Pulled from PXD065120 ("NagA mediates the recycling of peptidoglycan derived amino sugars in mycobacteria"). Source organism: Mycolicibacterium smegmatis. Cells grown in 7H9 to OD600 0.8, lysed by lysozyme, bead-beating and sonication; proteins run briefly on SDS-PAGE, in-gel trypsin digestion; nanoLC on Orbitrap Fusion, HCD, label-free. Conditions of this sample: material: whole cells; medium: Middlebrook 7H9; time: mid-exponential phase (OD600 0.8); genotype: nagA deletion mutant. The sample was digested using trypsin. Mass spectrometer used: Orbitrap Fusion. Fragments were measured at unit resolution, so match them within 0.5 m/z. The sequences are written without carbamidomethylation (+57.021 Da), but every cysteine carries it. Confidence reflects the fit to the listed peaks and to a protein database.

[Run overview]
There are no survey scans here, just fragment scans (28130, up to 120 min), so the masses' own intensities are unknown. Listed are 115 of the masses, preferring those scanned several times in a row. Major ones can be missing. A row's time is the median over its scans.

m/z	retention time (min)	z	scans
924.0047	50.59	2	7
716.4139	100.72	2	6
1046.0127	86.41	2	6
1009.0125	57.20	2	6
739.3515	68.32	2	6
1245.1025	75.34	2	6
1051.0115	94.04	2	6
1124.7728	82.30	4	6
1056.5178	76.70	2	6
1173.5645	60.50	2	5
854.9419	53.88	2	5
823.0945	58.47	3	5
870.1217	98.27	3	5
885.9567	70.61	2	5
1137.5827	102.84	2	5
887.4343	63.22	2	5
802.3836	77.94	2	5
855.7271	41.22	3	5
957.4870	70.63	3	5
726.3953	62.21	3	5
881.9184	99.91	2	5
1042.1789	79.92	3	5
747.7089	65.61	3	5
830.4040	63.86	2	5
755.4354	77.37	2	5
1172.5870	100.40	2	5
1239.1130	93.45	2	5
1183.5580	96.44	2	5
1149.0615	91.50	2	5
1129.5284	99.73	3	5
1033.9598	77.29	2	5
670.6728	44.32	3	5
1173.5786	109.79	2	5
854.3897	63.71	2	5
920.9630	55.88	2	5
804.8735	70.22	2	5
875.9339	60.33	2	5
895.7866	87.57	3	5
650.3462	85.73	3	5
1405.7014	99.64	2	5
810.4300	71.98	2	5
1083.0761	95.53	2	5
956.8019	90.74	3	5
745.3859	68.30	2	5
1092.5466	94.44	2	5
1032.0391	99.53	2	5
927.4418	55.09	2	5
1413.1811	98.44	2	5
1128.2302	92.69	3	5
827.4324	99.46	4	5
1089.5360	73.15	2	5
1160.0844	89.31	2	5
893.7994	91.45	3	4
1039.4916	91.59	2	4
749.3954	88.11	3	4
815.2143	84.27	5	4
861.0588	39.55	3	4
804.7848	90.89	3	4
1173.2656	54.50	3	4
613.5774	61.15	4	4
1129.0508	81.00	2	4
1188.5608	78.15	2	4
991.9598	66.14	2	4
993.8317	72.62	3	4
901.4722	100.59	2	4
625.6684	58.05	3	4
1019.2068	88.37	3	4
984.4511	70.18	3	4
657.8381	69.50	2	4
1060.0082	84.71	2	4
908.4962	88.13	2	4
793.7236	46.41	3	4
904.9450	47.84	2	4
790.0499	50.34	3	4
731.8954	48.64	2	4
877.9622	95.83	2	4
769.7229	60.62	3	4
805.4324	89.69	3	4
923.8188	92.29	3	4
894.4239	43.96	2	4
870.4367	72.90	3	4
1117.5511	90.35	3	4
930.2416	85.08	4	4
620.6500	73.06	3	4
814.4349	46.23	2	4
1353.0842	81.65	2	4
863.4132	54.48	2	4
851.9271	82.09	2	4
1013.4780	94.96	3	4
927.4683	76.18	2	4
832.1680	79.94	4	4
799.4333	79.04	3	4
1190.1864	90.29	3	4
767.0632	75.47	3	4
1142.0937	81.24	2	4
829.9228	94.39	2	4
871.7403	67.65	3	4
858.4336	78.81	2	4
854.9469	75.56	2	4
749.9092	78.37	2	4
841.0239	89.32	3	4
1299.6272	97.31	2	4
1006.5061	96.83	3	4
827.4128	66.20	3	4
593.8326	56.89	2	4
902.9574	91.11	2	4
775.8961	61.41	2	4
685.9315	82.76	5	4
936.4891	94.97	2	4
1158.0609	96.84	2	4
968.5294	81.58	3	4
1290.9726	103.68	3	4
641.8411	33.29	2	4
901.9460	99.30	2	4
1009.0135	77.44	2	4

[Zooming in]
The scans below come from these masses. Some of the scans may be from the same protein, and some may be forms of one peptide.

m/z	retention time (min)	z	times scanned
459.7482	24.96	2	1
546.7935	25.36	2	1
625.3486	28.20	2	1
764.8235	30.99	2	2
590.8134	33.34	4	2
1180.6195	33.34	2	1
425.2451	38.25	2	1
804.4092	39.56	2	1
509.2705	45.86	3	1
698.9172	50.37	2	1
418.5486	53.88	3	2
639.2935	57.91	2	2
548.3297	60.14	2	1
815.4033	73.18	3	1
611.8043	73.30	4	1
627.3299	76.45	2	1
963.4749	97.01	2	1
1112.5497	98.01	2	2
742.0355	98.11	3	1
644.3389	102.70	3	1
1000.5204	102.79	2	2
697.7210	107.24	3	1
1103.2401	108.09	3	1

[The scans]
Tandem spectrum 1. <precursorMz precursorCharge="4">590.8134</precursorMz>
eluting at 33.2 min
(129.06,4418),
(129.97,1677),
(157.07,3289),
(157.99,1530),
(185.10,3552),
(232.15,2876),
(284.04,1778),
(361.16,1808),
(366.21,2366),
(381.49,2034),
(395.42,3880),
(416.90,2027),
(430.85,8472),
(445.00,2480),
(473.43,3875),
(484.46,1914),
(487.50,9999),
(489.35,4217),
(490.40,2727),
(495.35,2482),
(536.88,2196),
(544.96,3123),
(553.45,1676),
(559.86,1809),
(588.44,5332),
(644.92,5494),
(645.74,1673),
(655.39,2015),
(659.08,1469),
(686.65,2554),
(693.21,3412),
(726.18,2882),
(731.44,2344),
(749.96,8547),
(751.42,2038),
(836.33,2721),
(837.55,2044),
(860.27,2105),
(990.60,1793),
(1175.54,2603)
Top candidate: LAVLRPGEHVLGEEEGGKQEGR (very high)
Protein: inositol-phosphate phosphatase (suhB, I7FCA6)
Annotated peaks:
- a2 or y1-H2O, 157.07
- b2, 185.10
- y2, 232.15
- b3, 284.04
- y3, 361.16
- y7++, 366.21
- y8++, 430.85
- b9++, 487.50
- y4, 489.35
- b10++, 536.88
- b5, 553.45
- y10++, 559.86
- y11++, 588.44
- y12++, 644.92
- y18+++, 655.39
- b13++, 686.65
- y19+++, 693.21
- y20+++, 726.18
- y7, 731.44
- y21+++, 749.96
- b8, 836.33
- y8, 860.27
- y11, 1175.54

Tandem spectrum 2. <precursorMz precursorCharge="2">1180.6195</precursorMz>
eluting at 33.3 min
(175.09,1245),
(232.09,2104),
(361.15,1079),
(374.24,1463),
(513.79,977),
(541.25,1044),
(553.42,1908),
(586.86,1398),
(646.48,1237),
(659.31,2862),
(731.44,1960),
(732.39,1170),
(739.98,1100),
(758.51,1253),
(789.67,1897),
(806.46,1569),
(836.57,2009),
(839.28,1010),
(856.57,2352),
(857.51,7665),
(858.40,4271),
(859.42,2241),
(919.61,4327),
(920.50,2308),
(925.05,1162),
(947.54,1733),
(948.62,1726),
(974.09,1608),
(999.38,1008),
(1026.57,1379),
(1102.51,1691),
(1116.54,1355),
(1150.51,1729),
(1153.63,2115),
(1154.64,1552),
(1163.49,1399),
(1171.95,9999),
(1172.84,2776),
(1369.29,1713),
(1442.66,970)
Same neutral mass as scan 1, in a different charge state and at about the same time. Shared peaks include that scan's b5, b8, y2, y3 and y7.
Top candidate: LAVLRPGEHVLGEEEGGKQEGR (high)
Protein: inositol-phosphate phosphatase (suhB, I7FCA6)
Annotated peaks:
- y1, 175.09
- y2, 232.09
- y3, 361.15
- b5, 553.42
- y7, 731.44
- y7 isotope, 732.39
- b8, 836.57
- precursor-H2O++, 1171.95

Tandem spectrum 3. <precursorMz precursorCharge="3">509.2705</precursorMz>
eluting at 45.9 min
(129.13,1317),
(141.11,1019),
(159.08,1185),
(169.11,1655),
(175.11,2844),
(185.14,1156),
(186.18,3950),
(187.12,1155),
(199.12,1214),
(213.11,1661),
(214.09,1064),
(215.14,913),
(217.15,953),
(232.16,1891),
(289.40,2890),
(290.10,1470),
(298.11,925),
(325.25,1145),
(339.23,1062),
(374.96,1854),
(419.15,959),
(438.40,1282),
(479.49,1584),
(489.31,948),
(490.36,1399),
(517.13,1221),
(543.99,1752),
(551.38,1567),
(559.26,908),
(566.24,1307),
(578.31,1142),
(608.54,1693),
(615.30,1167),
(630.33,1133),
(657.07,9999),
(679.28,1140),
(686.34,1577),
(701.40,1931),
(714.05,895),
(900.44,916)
Top candidate: NVPEEERAEALLR (high)
Protein: DNA 3'-5' helicase (MSMEG_1255, A0QRV8)
Annotated peaks:
- y1, 175.11
- a2, 186.18
- y11+++, 438.40
- y8++, 479.49
- y9++, 543.99
- y10++, 608.54
- y11++, 657.07

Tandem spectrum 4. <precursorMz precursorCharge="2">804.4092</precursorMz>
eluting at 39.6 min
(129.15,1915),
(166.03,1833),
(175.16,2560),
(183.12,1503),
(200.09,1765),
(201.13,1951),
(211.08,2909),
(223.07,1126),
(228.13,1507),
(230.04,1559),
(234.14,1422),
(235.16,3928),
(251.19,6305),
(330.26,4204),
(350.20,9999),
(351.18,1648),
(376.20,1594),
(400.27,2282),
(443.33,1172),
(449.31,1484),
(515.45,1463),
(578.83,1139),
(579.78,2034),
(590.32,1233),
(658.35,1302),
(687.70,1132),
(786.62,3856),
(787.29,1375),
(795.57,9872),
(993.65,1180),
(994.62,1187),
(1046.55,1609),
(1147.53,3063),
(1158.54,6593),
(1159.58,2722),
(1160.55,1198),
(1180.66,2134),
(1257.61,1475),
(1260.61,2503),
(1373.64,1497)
Top candidate: HPLITGSWATTMHR (high)
Protein: Luciferase-like domain-containing protein (MSMEG_2249, A0QUL2)
Annotated peaks:
- y1, 175.16
- b2, 235.16
- b3-H2O, 330.26
- b4-H2O or y3, 443.33
- y12++, 687.70
- precursor-H2O++, 795.57
- y9, 1046.55
- y10, 1147.53
- y11, 1260.61
- y12, 1373.64

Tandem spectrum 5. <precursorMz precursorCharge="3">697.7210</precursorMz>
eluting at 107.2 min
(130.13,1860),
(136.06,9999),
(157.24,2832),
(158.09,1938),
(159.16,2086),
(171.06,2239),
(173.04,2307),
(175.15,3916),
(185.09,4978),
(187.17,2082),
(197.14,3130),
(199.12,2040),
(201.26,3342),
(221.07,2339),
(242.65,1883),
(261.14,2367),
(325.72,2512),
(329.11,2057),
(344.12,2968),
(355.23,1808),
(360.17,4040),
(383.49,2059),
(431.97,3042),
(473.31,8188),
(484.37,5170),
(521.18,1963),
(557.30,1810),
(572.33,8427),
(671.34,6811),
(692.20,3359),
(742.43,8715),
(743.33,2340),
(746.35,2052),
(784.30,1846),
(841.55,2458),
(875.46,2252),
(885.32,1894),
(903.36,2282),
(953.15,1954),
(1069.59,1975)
Top candidate: LATPVFLESEYVAVVLANR (very high)
Protein: DNA 3'-5' helicase (MSMEG_1255, A0QRV8)
Annotated peaks:
- Imm-Y, 136.06
- y1, 175.15
- b2, 185.09
- a4, 355.23
- y3, 360.17
- y4, 473.31
- y5, 572.33
- y6, 671.34
- y7 or b7, 742.43
- y8, 841.55
- y16++, 903.36

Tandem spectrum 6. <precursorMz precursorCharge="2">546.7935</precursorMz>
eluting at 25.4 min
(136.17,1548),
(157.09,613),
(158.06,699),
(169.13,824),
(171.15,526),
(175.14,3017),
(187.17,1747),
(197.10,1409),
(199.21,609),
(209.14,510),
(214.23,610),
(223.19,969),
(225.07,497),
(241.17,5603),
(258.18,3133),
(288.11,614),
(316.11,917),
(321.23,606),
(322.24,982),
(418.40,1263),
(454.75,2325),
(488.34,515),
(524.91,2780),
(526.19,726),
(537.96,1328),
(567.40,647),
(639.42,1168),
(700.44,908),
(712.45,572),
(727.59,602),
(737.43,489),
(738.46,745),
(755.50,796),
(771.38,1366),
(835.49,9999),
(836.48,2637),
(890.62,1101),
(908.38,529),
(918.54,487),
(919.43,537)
Top candidate: AIHAELGPER (high)
Protein: Phosphoglycolate phosphatase, chromosomal (MSMEG_4183, A0QZX4)
Annotated peaks:
- y1-NH3, 158.06
- y1, 175.14
- b3, 322.24
- y8++, 454.75
- precursor-H2O++, 537.96
- y6, 700.44
- y7, 771.38
- y8-H2O or a9, 890.62
- y8, 908.38
- b9, 918.54

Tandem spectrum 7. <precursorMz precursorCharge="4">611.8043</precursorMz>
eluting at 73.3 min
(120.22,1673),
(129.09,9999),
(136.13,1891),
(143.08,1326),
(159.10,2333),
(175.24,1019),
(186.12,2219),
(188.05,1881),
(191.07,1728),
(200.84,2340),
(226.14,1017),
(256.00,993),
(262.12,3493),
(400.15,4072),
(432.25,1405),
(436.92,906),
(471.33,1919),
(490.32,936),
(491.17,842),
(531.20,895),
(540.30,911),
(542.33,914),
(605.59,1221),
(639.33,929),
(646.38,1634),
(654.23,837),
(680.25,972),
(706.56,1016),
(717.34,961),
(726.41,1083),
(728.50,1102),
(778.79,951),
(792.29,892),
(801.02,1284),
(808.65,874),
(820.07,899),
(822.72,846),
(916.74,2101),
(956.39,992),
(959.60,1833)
Top candidate: ETHLGDWQGLTHLEVDAAAPGAR (high)
Protein: Phosphoglycerate mutase (MSMEI_4467, I7GCI6)
Annotated peaks:
- Imm-W, 159.10
- y1, 175.24
- y4++, 200.84
- y4, 400.15
- y13+++, 436.92
- y5, 471.33
- b14+++, 540.30
- y6, 542.33
- y8, 728.50
- b16++, 916.74
- y10, 956.39

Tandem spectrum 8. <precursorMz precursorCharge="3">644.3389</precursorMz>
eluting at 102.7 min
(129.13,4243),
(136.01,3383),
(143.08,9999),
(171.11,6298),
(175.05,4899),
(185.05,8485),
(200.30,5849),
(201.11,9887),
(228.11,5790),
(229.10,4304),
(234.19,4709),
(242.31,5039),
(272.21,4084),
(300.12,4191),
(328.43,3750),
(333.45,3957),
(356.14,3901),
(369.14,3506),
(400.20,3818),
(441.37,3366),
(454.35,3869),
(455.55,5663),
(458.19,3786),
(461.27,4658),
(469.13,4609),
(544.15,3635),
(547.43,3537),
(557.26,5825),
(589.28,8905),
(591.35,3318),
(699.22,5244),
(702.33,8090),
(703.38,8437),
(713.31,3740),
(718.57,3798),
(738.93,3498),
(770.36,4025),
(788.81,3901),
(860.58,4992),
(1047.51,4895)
Top candidate: AVAEADVNIDMVLQNISK at M+1 (high)
Protein: Aspartokinase (ask, I7GFK4)
Annotated peaks:
- y1-H2O, 129.13
- a2, 143.08
- b2, 171.11
- y2, 234.19
- y4, 461.27
- b6, 557.26
- y5, 589.28
- y6, 702.33
- b8, 770.36
- y9, 1047.51

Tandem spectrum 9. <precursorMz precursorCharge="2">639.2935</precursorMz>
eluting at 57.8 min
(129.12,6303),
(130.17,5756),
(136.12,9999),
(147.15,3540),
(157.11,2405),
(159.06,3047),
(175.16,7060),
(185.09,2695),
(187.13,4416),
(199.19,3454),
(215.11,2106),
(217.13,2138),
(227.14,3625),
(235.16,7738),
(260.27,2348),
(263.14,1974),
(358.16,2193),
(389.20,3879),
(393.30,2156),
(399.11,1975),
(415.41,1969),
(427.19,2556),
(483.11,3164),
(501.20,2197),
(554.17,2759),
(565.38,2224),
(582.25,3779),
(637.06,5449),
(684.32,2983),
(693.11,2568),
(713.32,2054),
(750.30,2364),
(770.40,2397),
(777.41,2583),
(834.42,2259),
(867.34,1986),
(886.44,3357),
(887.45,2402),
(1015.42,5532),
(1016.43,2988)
Top candidate: YVESDFSGAFR (very high)
Protein: DNA 3'-5' helicase (MSMEG_1255, A0QRV8)
Annotated peaks:
- y1-H2O, 157.11
- y1, 175.16
- a2, 235.16
- y5-H2O++, 260.27
- b2, 263.14
- y3, 393.30
- y6, 684.32
- a6, 713.32
- b8-H2O, 867.34
- y8, 886.44
- y8 isotope, 887.45
- y9, 1015.42
- y9 isotope, 1016.43

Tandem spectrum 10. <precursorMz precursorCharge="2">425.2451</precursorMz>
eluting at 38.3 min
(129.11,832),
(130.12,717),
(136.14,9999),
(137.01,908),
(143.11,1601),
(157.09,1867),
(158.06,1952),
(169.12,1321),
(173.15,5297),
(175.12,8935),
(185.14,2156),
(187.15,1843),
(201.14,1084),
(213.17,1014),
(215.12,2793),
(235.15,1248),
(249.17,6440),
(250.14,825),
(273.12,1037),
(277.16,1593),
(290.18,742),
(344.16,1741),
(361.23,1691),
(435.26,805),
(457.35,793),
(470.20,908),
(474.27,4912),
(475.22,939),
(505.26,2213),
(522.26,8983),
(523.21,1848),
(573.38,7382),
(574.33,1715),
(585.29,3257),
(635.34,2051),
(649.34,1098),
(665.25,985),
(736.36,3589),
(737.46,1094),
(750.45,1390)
Top candidate: IYVLADR (very high)
Protein: GCN5-related N-acetyltransferase (MSMEI_2720, I7FKA4)
Annotated peaks:
- Imm-Y, 136.14
- y1-H2O, 157.09
- y1-NH3, 158.06
- y1, 175.12
- a2, 249.17
- y2-NH3, 273.12
- b2, 277.16
- y2, 290.18
- y3-NH3, 344.16
- y3, 361.23
- y4-NH3, 457.35
- y4, 474.27
- y4 isotope, 475.22
- y5, 573.38
- y5 isotope, 574.33
- y6, 736.36
- y6 isotope, 737.46

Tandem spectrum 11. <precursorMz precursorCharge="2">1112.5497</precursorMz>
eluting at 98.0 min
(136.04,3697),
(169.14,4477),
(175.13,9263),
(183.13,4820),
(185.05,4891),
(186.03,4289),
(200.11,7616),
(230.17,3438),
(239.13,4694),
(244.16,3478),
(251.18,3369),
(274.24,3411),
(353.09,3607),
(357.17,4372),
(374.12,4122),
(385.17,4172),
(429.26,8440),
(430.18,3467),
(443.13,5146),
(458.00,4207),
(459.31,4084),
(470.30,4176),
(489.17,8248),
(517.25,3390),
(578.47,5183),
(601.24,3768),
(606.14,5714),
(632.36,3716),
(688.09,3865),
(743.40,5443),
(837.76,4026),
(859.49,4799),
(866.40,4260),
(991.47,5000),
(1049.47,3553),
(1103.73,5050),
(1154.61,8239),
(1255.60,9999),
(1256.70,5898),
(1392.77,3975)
Top candidate: EFDDVILHTYFTPETLQR (very high)
Protein: Luciferase-like domain-containing protein (MSMEG_2249, A0QUL2)
Annotated peaks:
- Imm-Y, 136.04
- y1, 175.13
- b3-H2O, 374.12
- b4-H2O, 489.17
- y4, 517.25
- b5, 606.14
- y6, 743.40
- y14++, 859.49
- y8, 991.47
- precursor-H2O++, 1103.73
- y9, 1154.61
- y10, 1255.60
- y10 isotope, 1256.70
- y11, 1392.77

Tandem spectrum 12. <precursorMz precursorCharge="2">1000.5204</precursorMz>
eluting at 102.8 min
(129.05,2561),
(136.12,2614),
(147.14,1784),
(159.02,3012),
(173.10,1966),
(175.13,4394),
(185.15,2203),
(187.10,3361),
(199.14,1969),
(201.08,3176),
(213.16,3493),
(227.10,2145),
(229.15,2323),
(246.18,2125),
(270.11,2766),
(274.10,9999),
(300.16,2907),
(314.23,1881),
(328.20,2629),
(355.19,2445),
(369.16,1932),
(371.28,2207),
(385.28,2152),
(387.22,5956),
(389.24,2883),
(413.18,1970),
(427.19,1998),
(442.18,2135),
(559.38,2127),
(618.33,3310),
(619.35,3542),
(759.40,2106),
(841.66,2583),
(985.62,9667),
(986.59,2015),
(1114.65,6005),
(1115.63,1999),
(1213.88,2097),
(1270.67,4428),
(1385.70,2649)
Top candidate: SWLVEDGVEPESIAVLTR (very high)
Protein: DNA 3'-5' helicase (MSMEG_1255, A0QRV8)
Annotated peaks:
- Imm-W, 159.02
- y1, 175.13
- a2, 246.18
- b2, 274.10
- b3-H2O, 369.16
- y3-H2O, 371.28
- b3, 387.22
- y3, 389.24
- y5, 559.38
- y7 or a7, 759.40
- y9, 985.62
- y9 isotope, 986.59
- y10, 1114.65
- y10 isotope, 1115.63
- y11, 1213.88
- y12, 1270.67
- y13, 1385.70

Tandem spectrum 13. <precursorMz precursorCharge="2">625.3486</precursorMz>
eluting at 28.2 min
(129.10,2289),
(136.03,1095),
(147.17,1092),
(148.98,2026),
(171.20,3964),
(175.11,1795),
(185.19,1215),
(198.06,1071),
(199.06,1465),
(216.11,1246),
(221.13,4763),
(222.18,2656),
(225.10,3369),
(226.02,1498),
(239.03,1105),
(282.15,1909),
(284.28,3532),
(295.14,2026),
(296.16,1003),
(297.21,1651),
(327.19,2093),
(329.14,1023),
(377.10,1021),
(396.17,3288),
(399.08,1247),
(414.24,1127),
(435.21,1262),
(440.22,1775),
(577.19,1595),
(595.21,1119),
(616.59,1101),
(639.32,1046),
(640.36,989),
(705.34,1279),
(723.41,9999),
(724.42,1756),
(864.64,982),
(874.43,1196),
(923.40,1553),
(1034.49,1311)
Top candidate: VVQSIPGGIDHK (very high)
Protein: Luciferase-like domain-containing protein (MSMEG_2249, A0QUL2)
Annotated peaks:
- y1-H2O, 129.10
- y1, 147.17
- a2, 171.20
- b2, 199.06
- y2, 284.28
- b3, 327.19
- b4-H2O, 396.17
- y3, 399.08
- b4, 414.24
- precursor-H2O++, 616.59
- y7-H2O, 705.34
- y7, 723.41
- y7 isotope, 724.42
- y9, 923.40
- y10-NH3, 1034.49

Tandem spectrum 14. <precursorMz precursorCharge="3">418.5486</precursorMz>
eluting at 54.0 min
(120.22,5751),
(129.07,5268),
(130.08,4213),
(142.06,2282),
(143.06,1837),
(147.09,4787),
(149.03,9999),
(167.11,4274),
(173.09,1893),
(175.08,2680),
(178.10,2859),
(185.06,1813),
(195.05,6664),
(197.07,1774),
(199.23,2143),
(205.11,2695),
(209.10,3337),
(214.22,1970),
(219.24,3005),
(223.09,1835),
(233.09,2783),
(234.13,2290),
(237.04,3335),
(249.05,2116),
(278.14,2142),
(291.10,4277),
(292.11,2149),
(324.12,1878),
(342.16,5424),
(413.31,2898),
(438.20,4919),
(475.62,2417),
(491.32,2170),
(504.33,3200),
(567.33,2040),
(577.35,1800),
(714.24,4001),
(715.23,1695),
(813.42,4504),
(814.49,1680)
Top candidate: VFGHVFEFGSK (very high)
Protein: DNA 3'-5' helicase (MSMEG_1255, A0QRV8)
Annotated peaks:
- Imm-F, 120.22
- y1-H2O, 129.07
- y1, 147.09
- a2, 219.24
- y2, 234.13
- y3, 291.10
- y4, 438.20
- y8++, 475.62
- y9++, 504.33
- y5, 567.33
- y6, 714.24
- y6 isotope, 715.23
- y7, 813.42
- y7 isotope, 814.49

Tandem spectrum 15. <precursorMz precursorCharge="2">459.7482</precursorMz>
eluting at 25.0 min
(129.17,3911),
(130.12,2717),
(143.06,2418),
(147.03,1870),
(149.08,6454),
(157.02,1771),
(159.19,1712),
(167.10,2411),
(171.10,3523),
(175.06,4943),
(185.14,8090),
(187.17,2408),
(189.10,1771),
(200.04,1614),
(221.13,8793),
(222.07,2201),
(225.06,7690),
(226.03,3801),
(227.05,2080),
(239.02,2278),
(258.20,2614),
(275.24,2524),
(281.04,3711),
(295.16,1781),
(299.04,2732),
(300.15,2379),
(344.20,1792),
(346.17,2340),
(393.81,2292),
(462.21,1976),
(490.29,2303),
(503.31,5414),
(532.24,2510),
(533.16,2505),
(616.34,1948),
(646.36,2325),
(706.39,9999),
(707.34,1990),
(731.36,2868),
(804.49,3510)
Top candidate: VLSEESVR (very high)
Protein: Beta-lactamase (MSMEG_3040, A0QWR8)
Annotated peaks:
- y1-H2O, 157.02
- y1, 175.06
- a2, 185.14
- y3-NH3, 344.20
- y4, 490.29
- y6, 706.39
- y6 isotope, 707.34

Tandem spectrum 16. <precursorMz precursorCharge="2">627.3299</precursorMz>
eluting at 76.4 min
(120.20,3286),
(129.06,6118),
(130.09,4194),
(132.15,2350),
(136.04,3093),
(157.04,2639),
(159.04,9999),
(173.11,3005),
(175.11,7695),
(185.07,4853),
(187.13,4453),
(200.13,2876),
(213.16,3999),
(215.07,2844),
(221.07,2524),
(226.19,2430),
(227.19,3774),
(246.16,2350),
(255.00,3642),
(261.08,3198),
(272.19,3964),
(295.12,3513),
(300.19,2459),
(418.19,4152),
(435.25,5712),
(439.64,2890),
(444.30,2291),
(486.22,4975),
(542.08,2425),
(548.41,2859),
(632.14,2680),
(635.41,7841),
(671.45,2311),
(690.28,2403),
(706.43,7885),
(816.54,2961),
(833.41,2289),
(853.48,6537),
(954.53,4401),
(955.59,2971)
Top candidate: ADLTFASLPYR (very high)
Protein: Flavoprotein involved in K+ transport-like protein (MSMEI_4894, I7FRC6)
Annotated peaks:
- Imm-F, 120.20
- Imm-Y, 136.04
- y1-H2O, 157.04
- a2, 159.04
- y1, 175.11
- b2, 187.13
- a3, 272.19
- b3, 300.19
- y3, 435.25
- y4, 548.41
- y5, 635.41
- y6, 706.43
- y7, 853.48
- y8, 954.53
- y8 isotope, 955.59

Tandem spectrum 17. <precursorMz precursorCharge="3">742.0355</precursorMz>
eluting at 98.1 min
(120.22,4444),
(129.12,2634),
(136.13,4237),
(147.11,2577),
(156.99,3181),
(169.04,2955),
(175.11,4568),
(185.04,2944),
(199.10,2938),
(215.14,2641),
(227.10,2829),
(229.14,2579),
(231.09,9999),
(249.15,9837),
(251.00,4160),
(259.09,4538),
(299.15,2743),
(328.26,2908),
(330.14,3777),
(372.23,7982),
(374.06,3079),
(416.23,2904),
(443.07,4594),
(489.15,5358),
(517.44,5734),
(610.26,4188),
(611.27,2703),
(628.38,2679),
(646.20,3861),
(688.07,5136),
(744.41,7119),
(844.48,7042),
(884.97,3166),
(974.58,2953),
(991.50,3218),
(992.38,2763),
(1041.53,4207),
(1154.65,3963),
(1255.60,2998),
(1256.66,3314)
The same neutral mass as scan 11, in a different charge state and at about the same time. Shared peaks include scan 11's y1, y4, y8, y9 and y10.
Top candidate: EFDDVILHTYFTPETLQR (very high)
Protein: Luciferase-like domain-containing protein (MSMEG_2249, A0QUL2)
Annotated peaks:
- Imm-F, 120.22
- Imm-Y, 136.13
- y1, 175.11
- a2, 249.15
- b2-H2O or y4++, 259.09
- y6++, 372.23
- y3, 416.23
- b4-H2O, 489.15
- y4, 517.44
- y10++ or y5-H2O, 628.38
- y5, 646.20
- y7, 844.48
- y16++, 974.58
- y8, 991.50
- y9, 1154.65
- y10, 1255.60

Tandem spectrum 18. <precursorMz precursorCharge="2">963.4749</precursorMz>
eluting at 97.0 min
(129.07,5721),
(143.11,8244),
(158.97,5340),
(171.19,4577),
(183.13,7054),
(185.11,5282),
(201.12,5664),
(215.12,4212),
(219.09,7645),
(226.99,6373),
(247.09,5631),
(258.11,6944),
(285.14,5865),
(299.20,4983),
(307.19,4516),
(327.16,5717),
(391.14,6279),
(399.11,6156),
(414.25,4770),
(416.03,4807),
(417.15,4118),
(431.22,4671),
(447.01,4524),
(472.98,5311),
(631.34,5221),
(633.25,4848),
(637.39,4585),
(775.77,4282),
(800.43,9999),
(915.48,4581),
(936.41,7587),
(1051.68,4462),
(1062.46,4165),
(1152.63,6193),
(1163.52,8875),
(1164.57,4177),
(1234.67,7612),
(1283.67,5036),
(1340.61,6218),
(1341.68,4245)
Top candidate: VFEPLGMTDTGFSIGAAGR (very high)
Protein: Beta-lactamase (MSMEG_3040, A0QWR8)
Annotated peaks:
- a2, 219.09
- b2, 247.09
- y3-H2O, 285.14
- y5, 431.22
- b4, 472.98
- y7, 631.34
- y16++, 775.77
- y10, 936.41
- y11, 1051.68
- y12, 1152.63
- y13, 1283.67
- y14, 1340.61
- y14 isotope, 1341.68

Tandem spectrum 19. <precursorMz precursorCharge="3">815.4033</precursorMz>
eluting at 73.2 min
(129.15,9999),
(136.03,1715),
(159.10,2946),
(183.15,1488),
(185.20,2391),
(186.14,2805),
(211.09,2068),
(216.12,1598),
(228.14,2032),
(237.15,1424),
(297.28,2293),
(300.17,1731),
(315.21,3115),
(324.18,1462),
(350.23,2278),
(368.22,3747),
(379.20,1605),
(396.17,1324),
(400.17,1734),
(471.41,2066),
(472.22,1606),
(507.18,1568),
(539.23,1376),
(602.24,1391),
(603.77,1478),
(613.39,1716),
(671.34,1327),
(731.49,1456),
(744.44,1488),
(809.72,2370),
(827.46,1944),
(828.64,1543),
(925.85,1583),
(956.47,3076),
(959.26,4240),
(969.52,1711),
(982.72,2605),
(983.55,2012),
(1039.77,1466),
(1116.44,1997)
The same neutral mass as scan 7, in a different charge state and at about the same time. Recurring here: scan 7's y4, y5 and y10.
Top candidate: ETHLGDWQGLTHLEVDAAAPGAR (high)
Protein: Phosphoglycerate mutase (MSMEI_4467, I7GCI6)
Annotated peaks:
- Imm-W, 159.10
- y2-H2O, 228.14
- b3-H2O, 350.23
- b3, 368.22
- y4, 400.17
- y5, 471.41
- y12++, 603.77
- y7, 613.39
- y9, 827.46
- y10, 956.47
- y19++, 982.72

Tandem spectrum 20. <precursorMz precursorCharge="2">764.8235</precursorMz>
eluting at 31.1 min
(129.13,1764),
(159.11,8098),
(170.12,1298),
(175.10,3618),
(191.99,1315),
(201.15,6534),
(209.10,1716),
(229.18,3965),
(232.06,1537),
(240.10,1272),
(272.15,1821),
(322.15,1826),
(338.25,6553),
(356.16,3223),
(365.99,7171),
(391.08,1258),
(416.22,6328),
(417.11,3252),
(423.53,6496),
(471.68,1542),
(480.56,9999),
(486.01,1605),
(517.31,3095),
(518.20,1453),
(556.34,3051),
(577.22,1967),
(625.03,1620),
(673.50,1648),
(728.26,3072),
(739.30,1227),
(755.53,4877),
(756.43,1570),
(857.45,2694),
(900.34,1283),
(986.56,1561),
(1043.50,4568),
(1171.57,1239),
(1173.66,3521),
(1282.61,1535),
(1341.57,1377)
Top candidate: DLEQGEESTSDYR (very high)
Protein: DNA 3'-5' helicase (MSMEG_1255, A0QRV8)
Annotated peaks:
- y1, 175.10
- a2, 201.15
- b2, 229.18
- y2, 338.25
- y6, 728.26
- precursor-H2O++, 755.53
- y7, 857.45
- y8, 986.56
- y9, 1043.50
- y10, 1171.57
- y11-H2O, 1282.61

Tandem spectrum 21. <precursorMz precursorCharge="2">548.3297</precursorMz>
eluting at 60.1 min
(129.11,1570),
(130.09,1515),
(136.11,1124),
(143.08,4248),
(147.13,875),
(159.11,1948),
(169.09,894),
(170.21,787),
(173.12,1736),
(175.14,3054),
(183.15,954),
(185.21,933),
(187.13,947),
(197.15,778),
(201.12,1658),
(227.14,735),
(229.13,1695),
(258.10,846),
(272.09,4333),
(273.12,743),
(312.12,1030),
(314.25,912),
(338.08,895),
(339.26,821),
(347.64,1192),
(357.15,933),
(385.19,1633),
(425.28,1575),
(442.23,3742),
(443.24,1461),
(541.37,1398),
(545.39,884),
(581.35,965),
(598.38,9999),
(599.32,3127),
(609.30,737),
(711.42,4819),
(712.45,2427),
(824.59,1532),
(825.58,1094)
Top candidate: AAELLGVPVAR (very high)
Protein: Phosphoglycolate phosphatase, chromosomal (MSMEG_4183, A0QZX4)
Annotated peaks:
- b2, 143.08
- y1, 175.14
- y2-NH3, 229.13
- b3, 272.09
- a4, 357.15
- b4, 385.19
- y4-NH3, 425.28
- y4, 442.23
- y4 isotope, 443.24
- y5, 541.37
- y6-NH3, 581.35
- y6, 598.38
- y6 isotope, 599.32
- y7, 711.42
- y7 isotope, 712.45
- y8, 824.59

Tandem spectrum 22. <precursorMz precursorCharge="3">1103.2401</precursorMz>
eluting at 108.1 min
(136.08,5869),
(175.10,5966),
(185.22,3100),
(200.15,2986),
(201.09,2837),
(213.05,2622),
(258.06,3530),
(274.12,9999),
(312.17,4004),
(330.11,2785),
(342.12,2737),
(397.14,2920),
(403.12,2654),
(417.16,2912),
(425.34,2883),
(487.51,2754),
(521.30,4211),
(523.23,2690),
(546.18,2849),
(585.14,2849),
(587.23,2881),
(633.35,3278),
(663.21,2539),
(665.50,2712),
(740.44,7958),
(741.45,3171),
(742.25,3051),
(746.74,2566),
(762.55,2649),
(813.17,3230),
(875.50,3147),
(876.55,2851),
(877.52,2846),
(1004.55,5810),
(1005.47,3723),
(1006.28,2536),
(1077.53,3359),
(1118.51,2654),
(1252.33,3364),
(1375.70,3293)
Top candidate: MELTAPIM(+15.99)ALEALTRPVTVHLYTDSTYVR (low) or ESLYAELGLADATDEQLLDALAQHPILIER (very low) or M(+15.99)ELTAPIMALEALTRPVTVHLYTDSTYVR (very low)
Protein: Ribonuclease H (rnhA, A0R3Q8), if the peptide is right
Annotated peaks under the best match:
- Imm-Y, 136.08
- y1, 175.10
- y2, 274.12
- b5, 546.18
- y6, 740.44
- y6 isotope, 741.45
- y8, 1004.55
- y8 isotope, 1005.47

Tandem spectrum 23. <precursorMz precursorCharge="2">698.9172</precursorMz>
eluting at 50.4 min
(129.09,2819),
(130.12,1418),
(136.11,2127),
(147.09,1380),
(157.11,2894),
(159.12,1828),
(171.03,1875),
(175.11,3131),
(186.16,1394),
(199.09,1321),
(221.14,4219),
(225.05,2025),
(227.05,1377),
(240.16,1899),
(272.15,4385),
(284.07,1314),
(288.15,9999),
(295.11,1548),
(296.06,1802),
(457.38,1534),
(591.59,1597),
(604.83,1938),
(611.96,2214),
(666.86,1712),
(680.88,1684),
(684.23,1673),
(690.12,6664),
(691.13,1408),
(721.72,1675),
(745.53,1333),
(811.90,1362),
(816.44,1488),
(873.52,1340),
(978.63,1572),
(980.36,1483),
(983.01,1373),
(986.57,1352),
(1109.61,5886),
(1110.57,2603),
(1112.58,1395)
Top candidate: RQPLLIVSSDLR (high)
Protein: Phosphoglycerate mutase (MSMEI_4467, I7GCI6)
Annotated peaks:
- a1, 129.09
- y1-H2O, 157.11
- y1, 175.11
- y2, 288.15
- b11++ or y11-H2O++, 611.96
- precursor-H2O++, 690.12
- b10, 1109.61
- b10 isotope, 1110.57
- y10, 1112.58

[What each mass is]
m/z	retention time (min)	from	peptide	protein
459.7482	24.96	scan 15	VLSEESVR	Beta-lactamase (A0QWR8)
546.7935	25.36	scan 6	AIHAELGPER	Phosphoglycolate phosphatase, chromosomal (A0QZX4)
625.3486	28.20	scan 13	VVQSIPGGIDHK	Luciferase-like domain-containing protein (A0QUL2)
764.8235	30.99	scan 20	DLEQGEESTSDYR	DNA 3'-5' helicase (A0QRV8)
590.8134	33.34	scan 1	LAVLRPGEHVLGEEEGGKQEGR	suhB
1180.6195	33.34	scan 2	LAVLRPGEHVLGEEEGGKQEGR	suhB
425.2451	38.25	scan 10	IYVLADR	GCN5-related N-acetyltransferase (I7FKA4)
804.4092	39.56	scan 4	HPLITGSWATTMHR	Luciferase-like domain-containing protein (A0QUL2)
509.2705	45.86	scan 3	NVPEEERAEALLR	DNA 3'-5' helicase (A0QRV8)
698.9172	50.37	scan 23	RQPLLIVSSDLR	Phosphoglycerate mutase (I7GCI6)
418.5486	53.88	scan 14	VFGHVFEFGSK	DNA 3'-5' helicase (A0QRV8)
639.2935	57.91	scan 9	YVESDFSGAFR	DNA 3'-5' helicase (A0QRV8)
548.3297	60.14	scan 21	AAELLGVPVAR	Phosphoglycolate phosphatase, chromosomal (A0QZX4)
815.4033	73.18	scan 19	ETHLGDWQGLTHLEVDAAAPGAR	Phosphoglycerate mutase (I7GCI6)
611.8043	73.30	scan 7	ETHLGDWQGLTHLEVDAAAPGAR	Phosphoglycerate mutase (I7GCI6)
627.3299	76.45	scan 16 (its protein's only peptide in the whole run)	ADLTFASLPYR	Flavoprotein involved in K+ transport-like protein (I7FRC6) (rests on one peptide)
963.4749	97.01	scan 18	VFEPLGMTDTGFSIGAAGR	Beta-lactamase (A0QWR8)
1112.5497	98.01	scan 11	EFDDVILHTYFTPETLQR	Luciferase-like domain-containing protein (A0QUL2)
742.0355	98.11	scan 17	EFDDVILHTYFTPETLQR	Luciferase-like domain-containing protein (A0QUL2)
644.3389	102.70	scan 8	AVAEADVNIDMVLQNISK at M+1	ask
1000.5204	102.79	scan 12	SWLVEDGVEPESIAVLTR	DNA 3'-5' helicase (A0QRV8)
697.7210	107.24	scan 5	LATPVFLESEYVAVVLANR	DNA 3'-5' helicase (A0QRV8)
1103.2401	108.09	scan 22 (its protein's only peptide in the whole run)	MELTAPIM(+15.99)ALEALTRPVTVHLYTDSTYVR (only a guess)	rnhA, if the peptide is right (rests on one peptide)

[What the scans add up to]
- Scans 3, 5, 9, 12, 14 and 20: 6 peptides of DNA 3'-5' helicase (MSMEG_1255, A0QRV8). These scans cover residues 263-273, 364-374, 397-415, 570-582, 611-628 and 694-706 of its 737 residues.
- Scans 4, 11, 13 and 17: 3 peptides of Luciferase-like domain-containing protein (MSMEG_2249, A0QUL2). These scans cover residues 107-120, 208-225 and 300-311 of its 376 residues.
- Scans 6 and 21: 2 peptides of Phosphoglycolate phosphatase, chromosomal (MSMEG_4183, A0QZX4). These scans cover residues 151-161 and 213-222 of its 225 residues.
- Scans 7, 19 and 23: 2 peptides of Phosphoglycerate mutase (MSMEI_4467, I7GCI6). These scans cover residues 48-59 and 84-106 of its 226 residues.
- Scans 15 and 18: 2 peptides of Beta-lactamase (MSMEG_3040, A0QWR8). These scans cover residues 198-216 and 278-285 of its 400 residues.